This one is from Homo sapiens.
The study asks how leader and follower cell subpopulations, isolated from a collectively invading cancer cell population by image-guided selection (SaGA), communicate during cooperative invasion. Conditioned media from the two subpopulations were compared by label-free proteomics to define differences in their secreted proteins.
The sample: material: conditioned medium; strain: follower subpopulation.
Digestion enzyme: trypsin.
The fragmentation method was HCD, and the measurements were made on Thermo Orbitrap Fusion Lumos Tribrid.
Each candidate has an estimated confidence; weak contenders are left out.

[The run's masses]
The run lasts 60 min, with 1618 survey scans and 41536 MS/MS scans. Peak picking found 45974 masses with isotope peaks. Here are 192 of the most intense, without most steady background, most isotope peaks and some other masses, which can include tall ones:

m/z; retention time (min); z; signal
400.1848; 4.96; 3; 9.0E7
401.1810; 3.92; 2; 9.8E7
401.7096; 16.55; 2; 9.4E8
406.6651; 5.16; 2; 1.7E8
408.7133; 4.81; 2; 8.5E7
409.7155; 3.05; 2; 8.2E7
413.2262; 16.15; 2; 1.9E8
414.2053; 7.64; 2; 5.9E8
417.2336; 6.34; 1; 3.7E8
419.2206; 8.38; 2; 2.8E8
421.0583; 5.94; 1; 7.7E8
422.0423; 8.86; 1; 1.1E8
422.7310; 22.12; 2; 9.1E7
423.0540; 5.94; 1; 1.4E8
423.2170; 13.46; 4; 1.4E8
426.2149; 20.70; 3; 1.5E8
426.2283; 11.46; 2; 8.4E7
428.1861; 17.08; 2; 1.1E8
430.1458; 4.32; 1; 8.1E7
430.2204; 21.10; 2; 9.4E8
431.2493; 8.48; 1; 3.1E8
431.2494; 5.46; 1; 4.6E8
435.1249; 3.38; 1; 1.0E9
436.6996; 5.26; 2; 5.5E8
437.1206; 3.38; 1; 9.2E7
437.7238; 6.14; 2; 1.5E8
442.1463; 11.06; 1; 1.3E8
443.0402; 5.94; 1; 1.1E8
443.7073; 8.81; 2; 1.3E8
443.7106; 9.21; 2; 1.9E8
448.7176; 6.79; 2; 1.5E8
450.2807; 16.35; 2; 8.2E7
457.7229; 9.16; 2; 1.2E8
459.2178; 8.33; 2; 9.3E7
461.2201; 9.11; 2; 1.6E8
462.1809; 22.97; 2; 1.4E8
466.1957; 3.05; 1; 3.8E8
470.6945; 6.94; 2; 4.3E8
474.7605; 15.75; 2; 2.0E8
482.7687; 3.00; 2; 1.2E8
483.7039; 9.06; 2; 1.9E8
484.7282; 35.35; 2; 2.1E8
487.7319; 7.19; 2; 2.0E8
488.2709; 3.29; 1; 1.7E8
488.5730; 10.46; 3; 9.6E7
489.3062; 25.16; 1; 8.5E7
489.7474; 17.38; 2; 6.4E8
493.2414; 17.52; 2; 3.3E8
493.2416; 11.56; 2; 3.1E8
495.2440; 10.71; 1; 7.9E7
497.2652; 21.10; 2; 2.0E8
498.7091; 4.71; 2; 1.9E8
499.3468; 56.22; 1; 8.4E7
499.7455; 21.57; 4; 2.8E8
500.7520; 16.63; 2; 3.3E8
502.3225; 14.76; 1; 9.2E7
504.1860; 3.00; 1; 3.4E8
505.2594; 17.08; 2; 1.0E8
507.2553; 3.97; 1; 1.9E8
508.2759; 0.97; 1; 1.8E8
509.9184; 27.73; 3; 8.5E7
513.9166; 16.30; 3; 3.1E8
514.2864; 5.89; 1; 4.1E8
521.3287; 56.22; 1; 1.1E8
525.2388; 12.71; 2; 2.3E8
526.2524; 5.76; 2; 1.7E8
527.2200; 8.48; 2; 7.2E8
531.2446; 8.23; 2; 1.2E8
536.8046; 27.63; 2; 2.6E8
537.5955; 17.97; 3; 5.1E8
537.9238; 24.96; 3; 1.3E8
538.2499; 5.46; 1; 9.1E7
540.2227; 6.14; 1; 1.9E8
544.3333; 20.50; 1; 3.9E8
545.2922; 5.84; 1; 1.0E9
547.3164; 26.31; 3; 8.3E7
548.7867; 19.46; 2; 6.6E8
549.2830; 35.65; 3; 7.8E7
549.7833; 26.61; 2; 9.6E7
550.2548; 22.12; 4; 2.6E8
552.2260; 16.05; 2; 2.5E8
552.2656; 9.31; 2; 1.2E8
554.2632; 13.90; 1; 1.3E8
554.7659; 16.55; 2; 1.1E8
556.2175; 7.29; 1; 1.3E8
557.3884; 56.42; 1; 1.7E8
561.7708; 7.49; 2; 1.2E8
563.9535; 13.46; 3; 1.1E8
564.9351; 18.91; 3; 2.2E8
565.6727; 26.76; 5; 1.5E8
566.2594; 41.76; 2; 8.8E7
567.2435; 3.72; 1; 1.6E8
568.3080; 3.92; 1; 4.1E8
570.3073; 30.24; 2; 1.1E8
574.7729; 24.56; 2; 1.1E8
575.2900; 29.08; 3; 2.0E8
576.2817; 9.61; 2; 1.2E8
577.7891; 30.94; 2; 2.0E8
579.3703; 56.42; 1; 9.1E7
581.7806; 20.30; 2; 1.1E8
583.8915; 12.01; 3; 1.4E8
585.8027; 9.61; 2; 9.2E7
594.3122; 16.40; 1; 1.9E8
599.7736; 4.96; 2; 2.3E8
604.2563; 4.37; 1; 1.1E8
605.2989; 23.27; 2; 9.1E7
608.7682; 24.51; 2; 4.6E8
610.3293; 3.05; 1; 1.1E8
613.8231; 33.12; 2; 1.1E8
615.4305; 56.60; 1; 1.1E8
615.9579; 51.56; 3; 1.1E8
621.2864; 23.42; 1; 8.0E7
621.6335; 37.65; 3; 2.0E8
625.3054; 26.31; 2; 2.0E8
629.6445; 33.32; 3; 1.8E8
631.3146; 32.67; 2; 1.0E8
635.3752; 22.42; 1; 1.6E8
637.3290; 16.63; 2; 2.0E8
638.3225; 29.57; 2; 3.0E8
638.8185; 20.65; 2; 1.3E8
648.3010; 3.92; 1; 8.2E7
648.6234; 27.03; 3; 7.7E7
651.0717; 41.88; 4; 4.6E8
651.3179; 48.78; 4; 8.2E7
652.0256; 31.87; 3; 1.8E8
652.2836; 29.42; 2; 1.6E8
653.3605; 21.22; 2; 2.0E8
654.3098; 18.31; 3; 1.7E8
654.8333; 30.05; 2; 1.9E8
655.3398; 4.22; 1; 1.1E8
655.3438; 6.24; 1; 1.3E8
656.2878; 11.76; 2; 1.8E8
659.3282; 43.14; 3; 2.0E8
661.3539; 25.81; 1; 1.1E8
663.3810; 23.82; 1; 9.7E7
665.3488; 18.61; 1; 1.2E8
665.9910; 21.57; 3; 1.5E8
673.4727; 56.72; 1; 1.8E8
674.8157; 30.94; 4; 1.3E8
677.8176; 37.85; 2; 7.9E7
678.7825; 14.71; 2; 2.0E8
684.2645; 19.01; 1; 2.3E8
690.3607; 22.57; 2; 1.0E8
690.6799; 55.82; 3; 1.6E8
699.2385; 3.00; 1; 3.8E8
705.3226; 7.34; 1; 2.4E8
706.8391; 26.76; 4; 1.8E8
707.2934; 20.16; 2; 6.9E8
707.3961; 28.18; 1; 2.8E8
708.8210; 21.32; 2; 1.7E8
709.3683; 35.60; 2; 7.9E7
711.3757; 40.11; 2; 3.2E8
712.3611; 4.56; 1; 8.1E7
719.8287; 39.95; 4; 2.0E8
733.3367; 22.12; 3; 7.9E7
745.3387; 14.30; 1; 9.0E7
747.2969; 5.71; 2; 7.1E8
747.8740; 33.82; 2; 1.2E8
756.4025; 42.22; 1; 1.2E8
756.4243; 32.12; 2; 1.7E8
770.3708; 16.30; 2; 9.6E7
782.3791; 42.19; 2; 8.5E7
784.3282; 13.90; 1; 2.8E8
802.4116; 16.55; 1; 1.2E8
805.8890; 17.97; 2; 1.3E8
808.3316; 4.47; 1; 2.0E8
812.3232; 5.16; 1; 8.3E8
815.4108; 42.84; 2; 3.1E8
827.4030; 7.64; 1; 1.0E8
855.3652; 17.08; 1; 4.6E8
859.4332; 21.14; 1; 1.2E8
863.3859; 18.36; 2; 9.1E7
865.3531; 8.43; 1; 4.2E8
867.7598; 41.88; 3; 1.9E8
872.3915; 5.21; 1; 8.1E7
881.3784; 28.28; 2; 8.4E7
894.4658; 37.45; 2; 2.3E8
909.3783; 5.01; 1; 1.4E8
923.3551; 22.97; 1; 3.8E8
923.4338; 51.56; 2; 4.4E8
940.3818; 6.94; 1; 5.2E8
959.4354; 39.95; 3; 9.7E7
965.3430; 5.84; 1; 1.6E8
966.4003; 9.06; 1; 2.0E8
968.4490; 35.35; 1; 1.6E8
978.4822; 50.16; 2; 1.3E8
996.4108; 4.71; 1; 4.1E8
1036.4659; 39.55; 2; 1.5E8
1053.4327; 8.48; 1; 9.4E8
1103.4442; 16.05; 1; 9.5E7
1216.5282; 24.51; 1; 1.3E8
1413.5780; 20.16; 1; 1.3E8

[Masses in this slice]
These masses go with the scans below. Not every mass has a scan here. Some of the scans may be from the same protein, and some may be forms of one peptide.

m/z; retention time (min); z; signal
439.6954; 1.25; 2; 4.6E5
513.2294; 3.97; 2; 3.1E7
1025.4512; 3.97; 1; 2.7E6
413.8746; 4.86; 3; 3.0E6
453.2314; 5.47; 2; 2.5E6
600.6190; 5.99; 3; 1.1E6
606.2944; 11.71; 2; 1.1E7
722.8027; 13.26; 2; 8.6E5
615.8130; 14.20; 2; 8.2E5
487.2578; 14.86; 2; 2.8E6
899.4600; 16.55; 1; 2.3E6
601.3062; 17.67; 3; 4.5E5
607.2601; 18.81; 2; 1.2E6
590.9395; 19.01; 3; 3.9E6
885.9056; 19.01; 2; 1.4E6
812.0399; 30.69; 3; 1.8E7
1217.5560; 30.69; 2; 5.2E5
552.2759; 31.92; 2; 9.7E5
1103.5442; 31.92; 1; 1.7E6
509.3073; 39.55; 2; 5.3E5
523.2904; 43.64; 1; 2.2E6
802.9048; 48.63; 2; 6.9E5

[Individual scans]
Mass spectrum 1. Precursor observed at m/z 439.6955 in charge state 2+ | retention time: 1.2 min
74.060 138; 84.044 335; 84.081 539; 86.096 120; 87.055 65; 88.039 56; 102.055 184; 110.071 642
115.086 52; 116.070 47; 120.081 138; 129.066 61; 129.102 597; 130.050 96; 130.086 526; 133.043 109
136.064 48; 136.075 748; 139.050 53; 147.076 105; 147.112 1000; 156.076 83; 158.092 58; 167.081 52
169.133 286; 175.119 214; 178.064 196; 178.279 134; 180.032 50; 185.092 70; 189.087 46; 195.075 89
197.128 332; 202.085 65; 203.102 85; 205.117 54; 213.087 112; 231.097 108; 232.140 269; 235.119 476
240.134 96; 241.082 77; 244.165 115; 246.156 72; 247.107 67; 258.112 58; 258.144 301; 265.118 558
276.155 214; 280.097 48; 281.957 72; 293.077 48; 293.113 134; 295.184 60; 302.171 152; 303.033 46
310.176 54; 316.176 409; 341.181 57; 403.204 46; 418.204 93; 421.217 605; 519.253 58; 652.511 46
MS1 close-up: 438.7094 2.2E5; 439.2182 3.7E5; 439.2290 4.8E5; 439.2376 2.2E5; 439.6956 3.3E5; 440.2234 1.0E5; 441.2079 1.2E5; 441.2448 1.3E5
Peak labels:
74.060 imm. T
84.044 imm. E-H2O
88.039 imm. D
102.055 a1
158.092 y1-NH3
175.119 y1
231.097 a2
232.140 y2
241.082 b2-H2O
418.204 y4
519.253 y5
Best match: EETTADGR, 0.70

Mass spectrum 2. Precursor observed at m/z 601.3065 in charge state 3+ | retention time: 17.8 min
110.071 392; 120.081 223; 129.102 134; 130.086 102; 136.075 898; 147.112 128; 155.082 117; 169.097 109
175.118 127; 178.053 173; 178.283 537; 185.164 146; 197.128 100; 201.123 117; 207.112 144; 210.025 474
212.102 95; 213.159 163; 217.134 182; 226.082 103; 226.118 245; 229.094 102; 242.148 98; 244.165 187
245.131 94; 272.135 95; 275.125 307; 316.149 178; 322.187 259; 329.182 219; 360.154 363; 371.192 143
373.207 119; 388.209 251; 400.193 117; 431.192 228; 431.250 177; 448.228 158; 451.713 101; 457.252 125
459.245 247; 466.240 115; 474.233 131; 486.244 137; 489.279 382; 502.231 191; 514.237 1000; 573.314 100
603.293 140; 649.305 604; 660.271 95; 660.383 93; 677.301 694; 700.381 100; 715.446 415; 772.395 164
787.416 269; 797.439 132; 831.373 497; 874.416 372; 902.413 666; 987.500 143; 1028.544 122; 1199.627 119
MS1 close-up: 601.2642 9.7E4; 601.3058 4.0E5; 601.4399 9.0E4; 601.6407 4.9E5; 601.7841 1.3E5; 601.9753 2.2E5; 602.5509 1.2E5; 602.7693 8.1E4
Peak labels:
110.071 imm. H
136.075 imm. Y
226.118 internal PGA
242.148 internal GAI
272.135 b2
322.187 internal AIH
329.182 y3
388.209 internal IHH
400.193 b3
448.228 y4-H2O
451.713 b8++
459.245 internal AIHH
466.240 y4
486.244 a4
514.237 b4
603.293 y5
649.305 a5
660.271 b5-NH3
677.301 b5
787.416 y7
831.373 b7
874.416 a8
902.413 b8
1199.627 b11
Best match: RDQNYPGAIAIHHPNV, 0.99

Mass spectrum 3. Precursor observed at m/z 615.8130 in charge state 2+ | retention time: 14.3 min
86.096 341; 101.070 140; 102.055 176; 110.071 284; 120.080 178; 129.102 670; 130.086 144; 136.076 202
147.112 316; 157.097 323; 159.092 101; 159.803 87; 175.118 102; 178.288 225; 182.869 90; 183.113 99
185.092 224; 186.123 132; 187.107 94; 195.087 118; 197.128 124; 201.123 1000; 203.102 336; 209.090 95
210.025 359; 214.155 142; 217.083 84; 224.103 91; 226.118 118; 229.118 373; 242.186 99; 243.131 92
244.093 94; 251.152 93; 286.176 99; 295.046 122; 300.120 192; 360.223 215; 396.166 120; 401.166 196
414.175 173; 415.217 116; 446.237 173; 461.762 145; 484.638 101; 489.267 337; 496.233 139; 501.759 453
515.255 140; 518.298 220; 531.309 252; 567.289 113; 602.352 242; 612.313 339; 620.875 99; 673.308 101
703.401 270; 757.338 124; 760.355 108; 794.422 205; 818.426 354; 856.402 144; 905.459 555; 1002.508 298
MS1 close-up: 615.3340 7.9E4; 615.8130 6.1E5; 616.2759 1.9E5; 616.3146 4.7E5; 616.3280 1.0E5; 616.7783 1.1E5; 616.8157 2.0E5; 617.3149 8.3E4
Peak labels:
86.096 imm. L/I
102.055 imm. E
129.102 y1-H2O
130.086 y1-NH3
147.112 y1
201.123 a2
229.118 b2
300.120 internal PSD
360.223 y3
401.166 internal PSDT
489.267 y4
501.759 y9++
602.352 y5
703.401 y6
818.426 y7
905.459 y8
1002.508 y9
Best match: VEPSDTIENVK, 0.99

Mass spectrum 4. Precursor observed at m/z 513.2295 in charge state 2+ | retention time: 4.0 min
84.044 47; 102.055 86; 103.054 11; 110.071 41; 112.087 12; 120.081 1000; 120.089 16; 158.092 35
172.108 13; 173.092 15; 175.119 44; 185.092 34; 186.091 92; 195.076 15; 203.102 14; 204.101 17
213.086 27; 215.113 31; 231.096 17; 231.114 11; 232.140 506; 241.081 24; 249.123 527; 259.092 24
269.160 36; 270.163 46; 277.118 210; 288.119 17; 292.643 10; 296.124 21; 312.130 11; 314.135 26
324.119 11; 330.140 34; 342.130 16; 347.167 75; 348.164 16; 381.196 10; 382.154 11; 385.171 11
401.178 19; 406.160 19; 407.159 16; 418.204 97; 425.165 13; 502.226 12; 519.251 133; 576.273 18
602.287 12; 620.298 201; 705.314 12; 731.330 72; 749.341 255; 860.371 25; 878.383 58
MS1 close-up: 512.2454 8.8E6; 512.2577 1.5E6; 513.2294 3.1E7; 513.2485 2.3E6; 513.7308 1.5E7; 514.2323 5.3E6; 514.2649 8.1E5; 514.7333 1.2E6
Peak labels:
84.044 imm. E-H2O
102.055 imm. E
112.087 imm. R-NH3
120.081 imm. F
158.092 y1-NH3
173.092 internal TA
175.119 y1
185.092 internal TT-H2O
203.102 internal TT
213.086 internal ET-H2O
215.113 y2-NH3
231.096 internal ET
232.140 y2
241.081 internal EE-H2O
249.123 a2
259.092 internal EE
277.118 b2
288.119 internal TAD
330.140 y3-NH3
347.167 y3
401.178 y4-NH3
406.160 b3
418.204 y4
502.226 y5-NH3
519.251 y5
602.287 y6-H2O
620.298 y6
731.330 y7-H2O
749.341 y7
860.371 y8-H2O
878.383 y8
Best match: FEETTADGR, 0.99

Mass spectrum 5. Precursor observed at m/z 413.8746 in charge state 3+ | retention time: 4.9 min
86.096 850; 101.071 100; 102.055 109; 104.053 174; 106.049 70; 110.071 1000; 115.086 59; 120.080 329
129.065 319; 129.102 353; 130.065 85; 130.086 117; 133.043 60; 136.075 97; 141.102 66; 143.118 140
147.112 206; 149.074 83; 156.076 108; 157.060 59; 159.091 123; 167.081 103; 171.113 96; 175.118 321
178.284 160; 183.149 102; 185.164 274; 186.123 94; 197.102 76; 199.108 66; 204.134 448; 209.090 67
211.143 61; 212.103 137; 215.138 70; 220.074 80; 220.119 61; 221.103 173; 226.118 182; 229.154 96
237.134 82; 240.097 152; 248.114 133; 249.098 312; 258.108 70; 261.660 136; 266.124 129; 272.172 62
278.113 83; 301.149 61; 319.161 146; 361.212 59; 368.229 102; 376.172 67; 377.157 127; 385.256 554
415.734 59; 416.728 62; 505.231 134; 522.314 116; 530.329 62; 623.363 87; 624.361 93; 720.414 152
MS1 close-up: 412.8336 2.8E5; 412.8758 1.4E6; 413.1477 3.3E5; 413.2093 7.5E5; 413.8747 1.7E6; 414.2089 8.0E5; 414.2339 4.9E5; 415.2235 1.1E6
Peak labels:
86.096 imm. L/I
101.071 imm. Q
102.055 imm. E
110.071 imm. H
129.102 y1-H2O
130.086 y1-NH3
147.112 y1
159.091 imm. W
185.164 a2
186.123 y2-H2O
204.134 y2
301.149 y3-H2O
319.161 y3
505.231 y4
Best match: LVQHQEWDGK, 0.80

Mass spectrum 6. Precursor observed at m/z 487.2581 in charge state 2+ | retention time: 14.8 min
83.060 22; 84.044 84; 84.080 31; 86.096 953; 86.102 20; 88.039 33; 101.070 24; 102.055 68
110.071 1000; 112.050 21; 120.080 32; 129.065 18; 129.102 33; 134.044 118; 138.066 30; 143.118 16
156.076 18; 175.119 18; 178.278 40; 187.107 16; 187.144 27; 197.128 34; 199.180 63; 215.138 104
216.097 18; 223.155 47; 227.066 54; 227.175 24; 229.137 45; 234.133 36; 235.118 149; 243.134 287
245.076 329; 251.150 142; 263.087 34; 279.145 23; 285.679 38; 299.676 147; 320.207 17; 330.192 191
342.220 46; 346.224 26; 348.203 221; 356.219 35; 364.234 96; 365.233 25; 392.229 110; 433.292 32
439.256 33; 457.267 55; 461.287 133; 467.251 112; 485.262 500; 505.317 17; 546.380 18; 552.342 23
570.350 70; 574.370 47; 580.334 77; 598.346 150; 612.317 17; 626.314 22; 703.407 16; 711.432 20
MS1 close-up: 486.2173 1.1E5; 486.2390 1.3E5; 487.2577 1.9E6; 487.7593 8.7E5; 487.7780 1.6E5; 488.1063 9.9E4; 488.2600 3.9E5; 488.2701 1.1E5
Peak labels:
84.044 imm. E-H2O
86.096 imm. L/I
88.039 imm. D
102.055 imm. E
110.071 imm. H
134.044 y1
199.180 internal LL-CO
223.155 internal LH-CO
227.175 internal LL
235.118 b2
243.134 b4++
245.076 y2-H2O
251.150 internal LH
263.087 y2
299.676 b5++
320.207 a3
330.192 b3-H2O
348.203 b3
356.219 b6++
364.234 internal LHL
457.267 a4
461.287 internal PLHL
467.251 b4-H2O
485.262 b4
570.350 a5
574.370 internal PLHLL
580.334 b5-H2O
598.346 b5
626.314 y5
711.432 b6
Best match: HPLHLLED, 0.98

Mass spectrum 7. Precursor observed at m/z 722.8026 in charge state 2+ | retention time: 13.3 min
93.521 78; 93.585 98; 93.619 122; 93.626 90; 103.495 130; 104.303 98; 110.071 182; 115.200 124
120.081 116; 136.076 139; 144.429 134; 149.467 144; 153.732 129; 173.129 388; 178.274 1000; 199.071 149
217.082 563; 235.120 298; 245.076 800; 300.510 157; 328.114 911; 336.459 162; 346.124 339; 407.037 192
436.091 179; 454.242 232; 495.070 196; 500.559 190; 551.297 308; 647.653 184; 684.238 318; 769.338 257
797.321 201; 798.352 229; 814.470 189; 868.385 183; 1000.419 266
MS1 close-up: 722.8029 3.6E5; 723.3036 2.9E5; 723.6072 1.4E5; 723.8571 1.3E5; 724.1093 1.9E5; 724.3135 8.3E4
Peak labels:
110.071 imm. H
217.082 a2
235.120 internal PH
245.076 b2
328.114 b3-H2O
346.124 b3
454.242 y4
551.297 y5
798.352 y7
1000.419 y9
Best match: DETVSDC[Carbamidomethyl]SPHIAN, 0.99

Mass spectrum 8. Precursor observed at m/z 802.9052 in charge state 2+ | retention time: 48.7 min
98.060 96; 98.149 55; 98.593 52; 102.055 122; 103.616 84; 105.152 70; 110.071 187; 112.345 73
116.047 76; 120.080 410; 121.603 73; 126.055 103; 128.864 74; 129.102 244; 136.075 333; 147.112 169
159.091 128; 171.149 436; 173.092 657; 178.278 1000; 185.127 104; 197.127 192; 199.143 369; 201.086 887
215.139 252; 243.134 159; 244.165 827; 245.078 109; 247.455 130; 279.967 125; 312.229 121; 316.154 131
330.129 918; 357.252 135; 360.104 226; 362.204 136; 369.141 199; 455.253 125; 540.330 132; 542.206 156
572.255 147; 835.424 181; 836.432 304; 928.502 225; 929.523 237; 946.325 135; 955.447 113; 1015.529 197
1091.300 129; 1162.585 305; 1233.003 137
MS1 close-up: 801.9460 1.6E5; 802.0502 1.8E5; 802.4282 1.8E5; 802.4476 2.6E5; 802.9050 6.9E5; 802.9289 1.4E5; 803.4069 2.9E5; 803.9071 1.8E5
Peak labels:
102.055 imm. E
120.080 imm. F
129.102 y1-H2O
147.112 y1
173.092 a2
201.086 b2
244.165 y2
330.129 b3
357.252 y3
360.104 internal DED
928.502 y8
1015.529 y9
1162.585 y10
Best match: AEEIFSLDEDVLPK, 0.99

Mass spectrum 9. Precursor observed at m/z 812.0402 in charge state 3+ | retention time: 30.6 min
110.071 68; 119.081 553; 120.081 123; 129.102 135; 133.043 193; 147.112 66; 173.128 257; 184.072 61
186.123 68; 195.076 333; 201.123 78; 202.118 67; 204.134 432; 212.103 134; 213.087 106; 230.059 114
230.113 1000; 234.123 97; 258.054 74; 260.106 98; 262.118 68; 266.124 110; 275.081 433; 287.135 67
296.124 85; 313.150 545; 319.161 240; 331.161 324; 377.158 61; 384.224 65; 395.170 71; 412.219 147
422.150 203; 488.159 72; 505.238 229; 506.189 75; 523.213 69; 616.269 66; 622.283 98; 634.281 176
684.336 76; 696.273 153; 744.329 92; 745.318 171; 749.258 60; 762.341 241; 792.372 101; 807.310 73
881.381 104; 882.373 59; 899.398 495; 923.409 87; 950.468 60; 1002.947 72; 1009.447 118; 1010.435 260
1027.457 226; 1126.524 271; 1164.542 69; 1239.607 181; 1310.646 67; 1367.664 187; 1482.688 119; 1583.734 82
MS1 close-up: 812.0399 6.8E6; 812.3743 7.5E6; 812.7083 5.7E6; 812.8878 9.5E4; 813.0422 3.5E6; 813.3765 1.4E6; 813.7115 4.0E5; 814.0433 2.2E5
Peak labels:
110.071 imm. H
120.081 imm. F
129.102 y1-H2O
133.043 imm. C(cam)
147.112 y1
173.128 internal TV-CO
186.123 y2-H2O
201.123 internal TV
202.118 a2
204.134 y2
212.103 b2-H2O
213.087 b2-NH3
230.113 b2
234.123 internal NF-CO
260.106 internal VC[Carbamidomethyl]
262.118 internal NF
266.124 internal QH
275.081 internal C[Carbamidomethyl]N
313.150 b3-H2O
319.161 y3
331.161 b3
412.219 b4-H2O
422.150 internal C[Carbamidomethyl]NF
505.238 y4
616.269 y5-H2O
634.281 y5
684.336 y12++
744.329 y6-H2O
745.318 y6-NH3
762.341 y6
792.372 y14++
881.381 y7-H2O
882.373 y7-NH3
899.398 y7
1002.947 y17++
1009.447 y8-H2O
1010.435 y8-NH3
1027.457 y8
1126.524 y9
1239.607 y10
1310.646 y11
1367.664 y12
1482.688 y13
1583.734 y14
Best match: TQTVC[Carbamidomethyl]NFTDGALVQHQEWDGK, 0.99

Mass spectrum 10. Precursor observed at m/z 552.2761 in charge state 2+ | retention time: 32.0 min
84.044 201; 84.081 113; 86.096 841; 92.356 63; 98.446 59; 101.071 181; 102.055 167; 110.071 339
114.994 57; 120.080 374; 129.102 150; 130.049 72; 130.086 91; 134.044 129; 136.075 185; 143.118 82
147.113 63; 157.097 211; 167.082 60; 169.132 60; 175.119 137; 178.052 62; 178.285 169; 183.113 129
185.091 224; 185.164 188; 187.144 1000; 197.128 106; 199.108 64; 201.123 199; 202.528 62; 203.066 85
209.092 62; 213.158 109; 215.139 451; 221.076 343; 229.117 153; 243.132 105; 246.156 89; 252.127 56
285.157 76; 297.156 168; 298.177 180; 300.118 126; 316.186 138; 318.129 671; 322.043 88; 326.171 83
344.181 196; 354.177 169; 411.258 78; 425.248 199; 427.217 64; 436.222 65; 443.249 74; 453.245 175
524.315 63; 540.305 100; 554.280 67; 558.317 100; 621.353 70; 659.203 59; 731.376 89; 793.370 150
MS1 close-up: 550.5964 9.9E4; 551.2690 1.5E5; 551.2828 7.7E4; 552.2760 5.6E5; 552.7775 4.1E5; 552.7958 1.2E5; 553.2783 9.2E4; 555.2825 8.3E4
Peak labels:
84.044 imm. E-H2O
86.096 imm. L/I
102.055 imm. E
134.044 y1
157.097 internal PS-CO
167.082 internal PS-H2O
185.091 internal PS
187.144 a2
197.128 b2-H2O
201.123 internal EV-CO
203.066 y2-H2O
215.139 b2
221.076 y2
229.117 internal EV
243.132 internal LE
298.177 b3-H2O
300.118 y3-H2O
316.186 b3
318.129 y3
326.171 internal VEP
344.181 internal TLE
411.258 b4-H2O
443.249 internal TLEV
540.305 b5-H2O
558.317 b5
Best match: TITLEVEPSD, 0.99

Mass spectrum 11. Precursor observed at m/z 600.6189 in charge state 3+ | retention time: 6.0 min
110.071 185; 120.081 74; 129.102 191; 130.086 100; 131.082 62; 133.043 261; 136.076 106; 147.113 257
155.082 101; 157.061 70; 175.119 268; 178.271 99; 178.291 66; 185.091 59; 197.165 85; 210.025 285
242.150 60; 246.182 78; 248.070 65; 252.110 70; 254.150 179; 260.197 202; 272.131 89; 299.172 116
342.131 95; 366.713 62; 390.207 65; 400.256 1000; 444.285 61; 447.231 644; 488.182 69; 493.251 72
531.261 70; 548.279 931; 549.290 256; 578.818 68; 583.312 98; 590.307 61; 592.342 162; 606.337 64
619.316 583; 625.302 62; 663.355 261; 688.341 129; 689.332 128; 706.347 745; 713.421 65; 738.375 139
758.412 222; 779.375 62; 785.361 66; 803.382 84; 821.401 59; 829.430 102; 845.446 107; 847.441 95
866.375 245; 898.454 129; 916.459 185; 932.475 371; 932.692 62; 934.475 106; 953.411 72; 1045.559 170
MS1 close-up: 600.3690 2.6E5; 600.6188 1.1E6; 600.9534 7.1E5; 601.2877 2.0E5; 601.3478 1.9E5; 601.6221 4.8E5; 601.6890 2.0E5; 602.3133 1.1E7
Peak labels:
110.071 imm. H
133.043 imm. C(cam)
155.082 internal GP
175.119 y1
185.091 internal PS
242.150 internal QL
248.070 internal SC[Carbamidomethyl]
252.110 internal HGG
299.172 b3
390.207 y3
447.231 y4
548.279 y5
606.337 b6
619.316 y6
663.355 b7
688.341 y7-H2O
706.347 y7
829.430 b9-H2O
847.441 b9
866.375 y8
916.459 b10-H2O
934.475 b10
953.411 y9
Best match: LGQLHGGPSSC[Carbamidomethyl]SATGTNR, 0.99

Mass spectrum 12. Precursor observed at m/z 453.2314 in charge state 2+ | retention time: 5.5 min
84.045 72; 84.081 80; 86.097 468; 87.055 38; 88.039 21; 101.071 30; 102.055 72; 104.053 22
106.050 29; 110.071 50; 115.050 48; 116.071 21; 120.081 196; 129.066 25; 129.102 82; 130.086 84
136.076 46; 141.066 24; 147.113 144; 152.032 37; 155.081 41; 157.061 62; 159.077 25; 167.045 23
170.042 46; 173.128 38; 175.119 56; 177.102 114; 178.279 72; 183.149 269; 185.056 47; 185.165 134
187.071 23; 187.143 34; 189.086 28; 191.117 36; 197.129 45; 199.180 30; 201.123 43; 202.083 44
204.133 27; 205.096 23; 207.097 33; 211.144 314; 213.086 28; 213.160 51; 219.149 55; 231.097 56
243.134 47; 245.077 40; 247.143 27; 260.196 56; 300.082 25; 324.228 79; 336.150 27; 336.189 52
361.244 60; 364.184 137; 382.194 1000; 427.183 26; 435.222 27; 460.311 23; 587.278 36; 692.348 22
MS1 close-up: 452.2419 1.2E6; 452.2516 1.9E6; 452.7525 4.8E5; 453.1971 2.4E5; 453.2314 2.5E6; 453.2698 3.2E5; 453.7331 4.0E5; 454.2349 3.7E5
Peak labels:
84.045 imm. E-H2O
84.081 imm. K-NH3
86.097 imm. L/I
87.055 imm. N
88.039 imm. D
102.055 imm. E
129.102 y1-H2O
130.086 y1-NH3
147.113 y1
185.056 b2-NH3
202.083 b2
260.196 y2
300.082 b3-NH3
361.244 y3
460.311 y4
Best match: SNDEVTIK, 0.80

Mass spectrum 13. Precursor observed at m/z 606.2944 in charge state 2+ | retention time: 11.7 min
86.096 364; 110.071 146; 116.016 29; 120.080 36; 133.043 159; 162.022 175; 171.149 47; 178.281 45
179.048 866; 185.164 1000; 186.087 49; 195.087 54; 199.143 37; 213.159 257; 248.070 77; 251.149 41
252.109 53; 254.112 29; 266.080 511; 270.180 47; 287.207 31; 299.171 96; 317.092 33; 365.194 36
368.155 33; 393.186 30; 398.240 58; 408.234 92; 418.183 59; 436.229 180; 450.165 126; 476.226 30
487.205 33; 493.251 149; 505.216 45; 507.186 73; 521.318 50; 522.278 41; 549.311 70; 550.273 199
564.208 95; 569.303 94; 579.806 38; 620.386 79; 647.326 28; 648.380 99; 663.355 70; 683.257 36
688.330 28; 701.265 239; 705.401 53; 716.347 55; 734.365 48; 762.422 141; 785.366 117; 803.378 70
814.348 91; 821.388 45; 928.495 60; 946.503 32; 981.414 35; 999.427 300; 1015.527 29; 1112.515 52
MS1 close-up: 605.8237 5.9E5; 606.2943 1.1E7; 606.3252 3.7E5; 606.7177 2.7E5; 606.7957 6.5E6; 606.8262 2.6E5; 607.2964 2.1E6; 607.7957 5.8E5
Peak labels:
86.096 imm. L/I
110.071 imm. H
133.043 imm. C(cam)
179.048 y1
185.164 a2
186.087 internal GQ
195.087 internal HG
213.159 b2
248.070 y2-H2O
251.149 internal LH
252.109 internal HGG
266.080 y2
270.180 b3
299.171 internal LGQ
365.194 internal LHGG
398.240 b4
436.229 internal GQLH
450.165 y4
507.186 y5
564.208 y6
620.386 a6
648.380 b6
683.257 y7-H2O
701.265 y7
705.401 b7
762.422 b8
814.348 y8
928.495 b10-H2O
946.503 b10
981.414 y10-H2O
999.427 y10
1015.527 b11-H2O
1112.515 y11
Best match: VLGQLHGGPSSC[Carbamidomethyl], 0.99

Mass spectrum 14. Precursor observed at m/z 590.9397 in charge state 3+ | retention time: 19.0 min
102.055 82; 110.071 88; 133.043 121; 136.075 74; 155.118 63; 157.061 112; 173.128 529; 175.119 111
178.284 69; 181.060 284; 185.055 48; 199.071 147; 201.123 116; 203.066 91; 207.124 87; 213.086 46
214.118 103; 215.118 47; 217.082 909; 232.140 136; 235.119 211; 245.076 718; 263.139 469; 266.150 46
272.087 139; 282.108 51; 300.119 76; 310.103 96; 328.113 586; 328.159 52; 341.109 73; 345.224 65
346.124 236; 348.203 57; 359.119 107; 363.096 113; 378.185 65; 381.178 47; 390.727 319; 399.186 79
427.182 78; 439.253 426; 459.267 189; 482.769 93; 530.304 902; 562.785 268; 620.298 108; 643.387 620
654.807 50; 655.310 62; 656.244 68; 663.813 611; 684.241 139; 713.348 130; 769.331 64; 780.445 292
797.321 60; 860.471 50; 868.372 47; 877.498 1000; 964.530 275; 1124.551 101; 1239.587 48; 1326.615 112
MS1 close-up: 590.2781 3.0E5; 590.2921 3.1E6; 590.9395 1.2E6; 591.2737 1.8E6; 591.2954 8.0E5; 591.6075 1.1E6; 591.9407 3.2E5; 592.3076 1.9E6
Relative to scan 7, the neutral mass is about 326.21 Da heavier. Recurring here: scan 7's b2 and b3. Moved by the same mass: that scan's y4 to 780.445 (y7 here), y5 to 877.498 (y8 here), y7 to 1124.551 (y10 here), y9 to 1326.615 (y12 here).
Peak labels:
102.055 imm. E
110.071 imm. H
133.043 imm. C(cam)
173.128 internal TV-CO
175.119 y1
185.055 internal SD-H2O
201.123 internal TV
203.066 internal SD
207.124 internal PH-CO
217.082 a2
232.140 y2
235.119 internal PH
245.076 b2
328.113 b3-H2O
345.224 y3
346.124 b3
348.203 internal PHI
363.096 internal SDC[Carbamidomethyl]
390.727 y7++
427.182 b4-H2O
439.253 y8++
459.267 y4
482.769 y9++
530.304 y5
562.785 y10++
620.298 y11++
643.387 y6
654.807 y12-H2O++
655.310 y12-H2O++ isotope
663.813 y12++
713.348 y13++
780.445 y7
860.471 y8-NH3
877.498 y8
964.530 y9
1124.551 y10
1239.587 y11
1326.615 y12
Best match: DETVSDC[Carbamidomethyl]SPHIANIGR, 0.99

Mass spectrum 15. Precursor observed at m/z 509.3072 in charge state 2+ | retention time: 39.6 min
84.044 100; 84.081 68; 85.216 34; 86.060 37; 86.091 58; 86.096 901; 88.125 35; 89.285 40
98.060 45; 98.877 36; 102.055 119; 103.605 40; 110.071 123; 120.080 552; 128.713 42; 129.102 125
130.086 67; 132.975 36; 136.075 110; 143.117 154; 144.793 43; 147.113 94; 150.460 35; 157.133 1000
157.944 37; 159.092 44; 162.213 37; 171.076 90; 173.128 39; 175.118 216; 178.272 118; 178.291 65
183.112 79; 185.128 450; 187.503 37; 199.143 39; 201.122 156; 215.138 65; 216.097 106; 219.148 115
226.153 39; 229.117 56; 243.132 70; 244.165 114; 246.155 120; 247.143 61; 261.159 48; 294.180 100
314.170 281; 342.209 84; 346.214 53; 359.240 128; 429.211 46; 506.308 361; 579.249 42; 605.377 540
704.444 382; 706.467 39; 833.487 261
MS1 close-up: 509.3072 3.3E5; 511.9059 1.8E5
Peak labels:
84.044 imm. E-H2O
86.096 imm. L/I
102.055 imm. E
120.080 imm. F
157.133 a2
175.118 y1
185.128 b2
199.143 internal VV
201.122 internal EV-CO
215.138 internal LE-CO
219.148 internal VF-CO
229.117 internal EV
243.132 internal LE
246.155 y2
247.143 internal VF
261.159 internal FL
314.170 b3
342.209 y3-NH3
346.214 internal VVF
359.240 y3
506.308 y4
605.377 y5
704.444 y6
833.487 y7
Best match: ALEVVFLAR, 0.99

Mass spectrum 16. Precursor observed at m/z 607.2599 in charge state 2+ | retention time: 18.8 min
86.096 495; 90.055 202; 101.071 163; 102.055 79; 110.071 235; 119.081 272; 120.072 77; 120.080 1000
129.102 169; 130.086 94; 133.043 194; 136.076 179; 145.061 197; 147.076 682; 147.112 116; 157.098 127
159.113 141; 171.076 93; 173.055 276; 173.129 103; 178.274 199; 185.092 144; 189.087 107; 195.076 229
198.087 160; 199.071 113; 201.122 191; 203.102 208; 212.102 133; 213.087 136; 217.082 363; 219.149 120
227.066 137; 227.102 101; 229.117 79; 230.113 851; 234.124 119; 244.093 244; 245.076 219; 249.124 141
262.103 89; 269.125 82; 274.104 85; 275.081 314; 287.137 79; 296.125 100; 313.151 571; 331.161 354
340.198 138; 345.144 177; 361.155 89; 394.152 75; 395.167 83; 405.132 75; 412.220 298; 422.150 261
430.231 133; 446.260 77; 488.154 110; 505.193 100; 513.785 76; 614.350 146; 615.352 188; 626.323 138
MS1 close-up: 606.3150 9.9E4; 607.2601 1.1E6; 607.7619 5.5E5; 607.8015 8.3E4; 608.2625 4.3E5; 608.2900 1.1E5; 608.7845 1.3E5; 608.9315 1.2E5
Against scan 9, the neutral mass is about 1220.59 Da lighter. Recurring here: scan 9's b2 and b3. Shifted by that mass: that scan's y11 to 90.055 (y1 here).
Peak labels:
90.055 y1
101.071 imm. Q
120.080 imm. F
133.043 imm. C(cam)
147.076 y2
212.102 b2-H2O
213.087 b2-NH3
230.113 b2
244.093 y3-H2O
262.103 y3
274.104 internal TDG
313.151 b3-H2O
331.161 b3
361.155 internal TVC[Carbamidomethyl]
412.220 b4-H2O
422.150 internal C[Carbamidomethyl]NF
430.231 b4
Best match: TQTVC[Carbamidomethyl]NFTDGA, 0.99

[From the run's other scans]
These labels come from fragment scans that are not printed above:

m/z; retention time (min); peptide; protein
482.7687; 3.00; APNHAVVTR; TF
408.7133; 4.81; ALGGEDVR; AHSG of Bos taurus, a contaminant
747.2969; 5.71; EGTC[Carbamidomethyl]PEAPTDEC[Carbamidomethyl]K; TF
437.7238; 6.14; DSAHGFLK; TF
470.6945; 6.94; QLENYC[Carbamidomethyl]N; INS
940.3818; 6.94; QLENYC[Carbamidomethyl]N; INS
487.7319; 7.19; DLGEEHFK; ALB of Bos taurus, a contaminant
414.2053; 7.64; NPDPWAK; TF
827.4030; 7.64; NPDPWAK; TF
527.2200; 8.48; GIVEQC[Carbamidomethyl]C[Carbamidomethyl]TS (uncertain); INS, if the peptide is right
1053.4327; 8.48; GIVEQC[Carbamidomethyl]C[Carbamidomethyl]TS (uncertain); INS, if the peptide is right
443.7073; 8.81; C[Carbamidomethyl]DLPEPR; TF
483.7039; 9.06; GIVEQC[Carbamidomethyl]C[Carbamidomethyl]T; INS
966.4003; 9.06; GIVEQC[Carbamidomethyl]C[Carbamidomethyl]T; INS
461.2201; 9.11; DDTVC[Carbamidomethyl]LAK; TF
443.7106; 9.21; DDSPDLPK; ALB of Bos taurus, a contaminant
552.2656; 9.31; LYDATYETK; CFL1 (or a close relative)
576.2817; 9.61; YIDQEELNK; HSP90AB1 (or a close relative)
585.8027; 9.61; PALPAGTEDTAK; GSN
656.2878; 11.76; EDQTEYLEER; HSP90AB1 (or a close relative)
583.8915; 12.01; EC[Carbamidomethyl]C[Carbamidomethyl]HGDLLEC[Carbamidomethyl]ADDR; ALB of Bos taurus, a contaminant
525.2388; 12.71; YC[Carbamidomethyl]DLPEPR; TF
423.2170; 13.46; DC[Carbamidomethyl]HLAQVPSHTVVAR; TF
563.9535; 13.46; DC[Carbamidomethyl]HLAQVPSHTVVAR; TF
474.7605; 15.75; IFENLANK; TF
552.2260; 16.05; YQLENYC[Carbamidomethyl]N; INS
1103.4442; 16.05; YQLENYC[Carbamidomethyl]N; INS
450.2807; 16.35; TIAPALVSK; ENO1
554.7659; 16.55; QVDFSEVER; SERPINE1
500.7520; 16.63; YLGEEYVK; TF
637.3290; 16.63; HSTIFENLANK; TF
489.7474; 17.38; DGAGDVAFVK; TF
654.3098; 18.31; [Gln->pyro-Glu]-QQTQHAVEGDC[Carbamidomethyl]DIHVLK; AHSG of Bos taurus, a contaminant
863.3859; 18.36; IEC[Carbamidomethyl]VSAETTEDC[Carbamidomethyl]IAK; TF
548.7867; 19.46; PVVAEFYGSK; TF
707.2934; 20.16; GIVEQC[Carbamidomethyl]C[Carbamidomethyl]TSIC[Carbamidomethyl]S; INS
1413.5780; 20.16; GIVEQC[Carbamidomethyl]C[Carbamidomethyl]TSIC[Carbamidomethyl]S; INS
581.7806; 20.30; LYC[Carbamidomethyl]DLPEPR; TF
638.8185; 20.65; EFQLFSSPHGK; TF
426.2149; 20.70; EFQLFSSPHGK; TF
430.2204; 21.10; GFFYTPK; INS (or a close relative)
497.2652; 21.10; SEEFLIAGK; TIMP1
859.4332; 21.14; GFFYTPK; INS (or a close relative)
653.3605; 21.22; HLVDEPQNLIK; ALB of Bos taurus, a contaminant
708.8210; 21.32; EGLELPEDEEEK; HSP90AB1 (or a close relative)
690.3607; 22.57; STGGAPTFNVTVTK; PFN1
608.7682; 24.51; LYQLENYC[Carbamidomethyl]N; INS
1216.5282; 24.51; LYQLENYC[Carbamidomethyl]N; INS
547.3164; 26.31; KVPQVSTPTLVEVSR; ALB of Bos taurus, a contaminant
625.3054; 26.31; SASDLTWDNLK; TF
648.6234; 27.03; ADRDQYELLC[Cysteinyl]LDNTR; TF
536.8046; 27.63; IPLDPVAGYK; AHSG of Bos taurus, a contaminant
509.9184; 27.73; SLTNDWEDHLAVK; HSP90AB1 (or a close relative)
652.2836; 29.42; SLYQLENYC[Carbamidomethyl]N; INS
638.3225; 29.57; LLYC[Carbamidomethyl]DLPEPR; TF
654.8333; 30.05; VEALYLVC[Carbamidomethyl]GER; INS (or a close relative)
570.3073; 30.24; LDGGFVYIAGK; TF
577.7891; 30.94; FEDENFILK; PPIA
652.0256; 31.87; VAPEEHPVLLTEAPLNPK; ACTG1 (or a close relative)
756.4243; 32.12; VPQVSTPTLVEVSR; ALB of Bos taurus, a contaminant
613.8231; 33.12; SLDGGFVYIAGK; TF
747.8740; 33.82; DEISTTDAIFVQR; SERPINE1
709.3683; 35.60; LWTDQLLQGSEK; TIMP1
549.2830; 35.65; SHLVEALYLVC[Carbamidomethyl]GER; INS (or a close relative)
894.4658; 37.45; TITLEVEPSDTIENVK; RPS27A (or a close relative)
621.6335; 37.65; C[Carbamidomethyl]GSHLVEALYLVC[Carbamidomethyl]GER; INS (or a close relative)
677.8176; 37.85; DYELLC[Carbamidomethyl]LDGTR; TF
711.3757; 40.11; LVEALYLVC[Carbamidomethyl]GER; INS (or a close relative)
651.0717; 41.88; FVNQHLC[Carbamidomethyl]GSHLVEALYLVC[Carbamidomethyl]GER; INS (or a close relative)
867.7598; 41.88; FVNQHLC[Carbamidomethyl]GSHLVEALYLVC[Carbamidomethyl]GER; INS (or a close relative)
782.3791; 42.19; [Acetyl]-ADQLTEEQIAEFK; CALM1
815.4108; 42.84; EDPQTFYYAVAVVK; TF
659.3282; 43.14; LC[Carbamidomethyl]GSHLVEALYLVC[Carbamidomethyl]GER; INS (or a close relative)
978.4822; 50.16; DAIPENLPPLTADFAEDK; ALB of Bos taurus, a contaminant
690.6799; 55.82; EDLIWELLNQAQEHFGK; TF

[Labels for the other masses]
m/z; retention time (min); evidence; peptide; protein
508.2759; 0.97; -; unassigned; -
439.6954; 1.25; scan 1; EETTADGR (uncertain); FABP5, if the peptide is right
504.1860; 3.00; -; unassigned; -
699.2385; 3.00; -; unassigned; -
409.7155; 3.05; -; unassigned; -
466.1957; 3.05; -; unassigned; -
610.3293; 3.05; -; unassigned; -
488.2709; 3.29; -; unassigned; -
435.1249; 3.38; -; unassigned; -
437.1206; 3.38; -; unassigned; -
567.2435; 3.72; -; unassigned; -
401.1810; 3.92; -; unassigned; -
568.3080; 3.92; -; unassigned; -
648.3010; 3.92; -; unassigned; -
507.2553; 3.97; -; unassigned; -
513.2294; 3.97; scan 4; FEETTADGR; FABP5
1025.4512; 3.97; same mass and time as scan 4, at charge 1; FEETTADGR; FABP5
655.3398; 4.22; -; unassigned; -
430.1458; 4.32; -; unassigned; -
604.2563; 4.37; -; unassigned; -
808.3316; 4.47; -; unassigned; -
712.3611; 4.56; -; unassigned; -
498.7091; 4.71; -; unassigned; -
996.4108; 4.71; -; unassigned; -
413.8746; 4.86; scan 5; LVQHQEWDGK (uncertain); FABP5 (or a close relative), if the peptide is right
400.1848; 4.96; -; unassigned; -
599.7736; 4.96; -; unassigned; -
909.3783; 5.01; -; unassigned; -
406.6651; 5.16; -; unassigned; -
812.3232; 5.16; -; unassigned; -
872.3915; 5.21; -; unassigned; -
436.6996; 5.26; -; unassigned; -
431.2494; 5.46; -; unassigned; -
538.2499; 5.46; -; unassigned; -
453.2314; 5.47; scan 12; SNDEVTIK (uncertain); TFG, if the peptide is right
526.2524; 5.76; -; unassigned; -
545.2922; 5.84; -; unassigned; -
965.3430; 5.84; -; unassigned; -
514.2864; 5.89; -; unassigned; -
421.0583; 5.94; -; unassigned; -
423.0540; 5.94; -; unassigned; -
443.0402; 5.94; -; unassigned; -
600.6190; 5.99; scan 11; LGQLHGGPSSC[Carbamidomethyl]SATGTNR; Protease 1 (P15636) of Achromobacter lyticus, a contaminant
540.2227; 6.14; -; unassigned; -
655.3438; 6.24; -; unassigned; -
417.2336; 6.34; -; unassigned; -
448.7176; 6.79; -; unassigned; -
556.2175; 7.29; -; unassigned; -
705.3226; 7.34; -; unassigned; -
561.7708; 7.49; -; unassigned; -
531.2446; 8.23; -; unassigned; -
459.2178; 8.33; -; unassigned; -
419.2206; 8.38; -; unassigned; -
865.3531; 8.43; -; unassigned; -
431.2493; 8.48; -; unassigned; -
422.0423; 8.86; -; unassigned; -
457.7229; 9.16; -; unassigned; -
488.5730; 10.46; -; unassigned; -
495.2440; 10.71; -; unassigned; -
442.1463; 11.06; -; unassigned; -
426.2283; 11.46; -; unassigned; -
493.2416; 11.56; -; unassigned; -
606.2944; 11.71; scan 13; VLGQLHGGPSSC[Carbamidomethyl]; Protease 1 (P15636) of Achromobacter lyticus, a contaminant
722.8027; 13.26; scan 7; DETVSDC[Carbamidomethyl]SPHIAN; CAPZB
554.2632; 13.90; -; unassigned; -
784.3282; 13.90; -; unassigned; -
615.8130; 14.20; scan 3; VEPSDTIENVK; RPS27A (or a close relative)
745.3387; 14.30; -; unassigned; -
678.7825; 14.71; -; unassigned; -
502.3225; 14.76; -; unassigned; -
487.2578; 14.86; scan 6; HPLHLLED; AGRN
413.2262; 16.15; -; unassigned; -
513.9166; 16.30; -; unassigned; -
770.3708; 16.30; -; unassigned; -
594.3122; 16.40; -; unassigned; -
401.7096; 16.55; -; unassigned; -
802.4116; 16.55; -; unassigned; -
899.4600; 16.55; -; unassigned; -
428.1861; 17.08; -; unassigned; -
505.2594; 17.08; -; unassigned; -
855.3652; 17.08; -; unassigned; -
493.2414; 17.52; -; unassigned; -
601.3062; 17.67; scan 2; RDQNYPGAIAIHHPNV; Protease 1 (P15636) of Achromobacter lyticus, a contaminant
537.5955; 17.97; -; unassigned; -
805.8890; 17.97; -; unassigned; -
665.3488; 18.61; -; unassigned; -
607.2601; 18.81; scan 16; TQTVC[Carbamidomethyl]NFTDGA; FABP5 (or a close relative)
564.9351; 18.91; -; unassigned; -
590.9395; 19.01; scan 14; DETVSDC[Carbamidomethyl]SPHIANIGR; CAPZB
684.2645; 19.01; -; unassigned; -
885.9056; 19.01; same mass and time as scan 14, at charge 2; DETVSDC[Carbamidomethyl]SPHIANIGR; CAPZB
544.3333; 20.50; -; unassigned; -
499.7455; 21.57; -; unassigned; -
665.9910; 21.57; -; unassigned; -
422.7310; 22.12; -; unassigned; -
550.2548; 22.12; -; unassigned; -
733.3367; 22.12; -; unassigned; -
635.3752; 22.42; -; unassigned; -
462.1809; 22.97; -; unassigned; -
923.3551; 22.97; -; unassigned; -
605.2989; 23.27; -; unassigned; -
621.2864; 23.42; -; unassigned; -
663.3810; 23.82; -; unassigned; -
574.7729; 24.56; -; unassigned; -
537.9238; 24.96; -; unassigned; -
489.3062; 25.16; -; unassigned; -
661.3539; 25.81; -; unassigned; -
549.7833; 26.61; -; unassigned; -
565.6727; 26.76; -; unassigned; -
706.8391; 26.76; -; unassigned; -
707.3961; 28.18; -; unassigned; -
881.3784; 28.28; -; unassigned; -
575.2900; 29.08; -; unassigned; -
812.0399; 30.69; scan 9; TQTVC[Carbamidomethyl]NFTDGALVQHQEWDGK; FABP5 (or a close relative)
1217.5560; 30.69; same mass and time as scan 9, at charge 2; TQTVC[Carbamidomethyl]NFTDGALVQHQEWDGK; FABP5 (or a close relative)
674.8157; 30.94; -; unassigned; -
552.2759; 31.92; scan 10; TITLEVEPSD; RPS27A (or a close relative)
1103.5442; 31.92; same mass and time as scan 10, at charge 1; TITLEVEPSD; RPS27A (or a close relative)
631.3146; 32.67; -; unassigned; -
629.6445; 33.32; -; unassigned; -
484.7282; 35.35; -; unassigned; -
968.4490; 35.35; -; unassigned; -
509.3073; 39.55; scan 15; ALEVVFLAR; AGRN
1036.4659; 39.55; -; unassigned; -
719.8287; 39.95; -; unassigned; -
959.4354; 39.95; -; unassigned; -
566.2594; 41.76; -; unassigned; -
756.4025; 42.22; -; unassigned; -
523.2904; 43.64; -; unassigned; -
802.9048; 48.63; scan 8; AEEIFSLDEDVLPK; CDCP1
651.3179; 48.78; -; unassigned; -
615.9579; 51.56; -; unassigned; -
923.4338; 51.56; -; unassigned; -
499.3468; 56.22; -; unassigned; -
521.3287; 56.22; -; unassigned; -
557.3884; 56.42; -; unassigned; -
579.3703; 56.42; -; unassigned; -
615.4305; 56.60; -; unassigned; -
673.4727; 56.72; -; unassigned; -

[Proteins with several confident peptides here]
- Scans 2, 11 and 13: 3 peptides of Protease 1 (P15636, Achromobacter lyticus), a common contaminant. These scans cover residues 342-357 and 410-428 of its 653 residues.
- Scans 3 and 10: 2 peptides of Ubiquitin-ribosomal protein eS31 fusion protein (RPS27A, P62979). These scans cover residues 12-27 of its 156 residues. Each could also come from a close relative.
- Scans 4, 9 and 16: 3 peptides of Fatty acid-binding protein 5 (FABP5, Q01469). These scans cover residues 73-81 and 83-103 of its 135 residues. 2 of the peptides could also come from a close relative. Scans 1 and 5 may belong here too.
- Scans 6 and 15: 2 peptides of Agrin (AGRN, O00468). These scans cover residues 1663-1671 and 2048-2055 of its 2068 residues.
- Scans 7 and 14: 2 peptides of F-actin-capping protein subunit beta (CAPZB, P47756). These scans cover residues 200-215 of its 272 residues.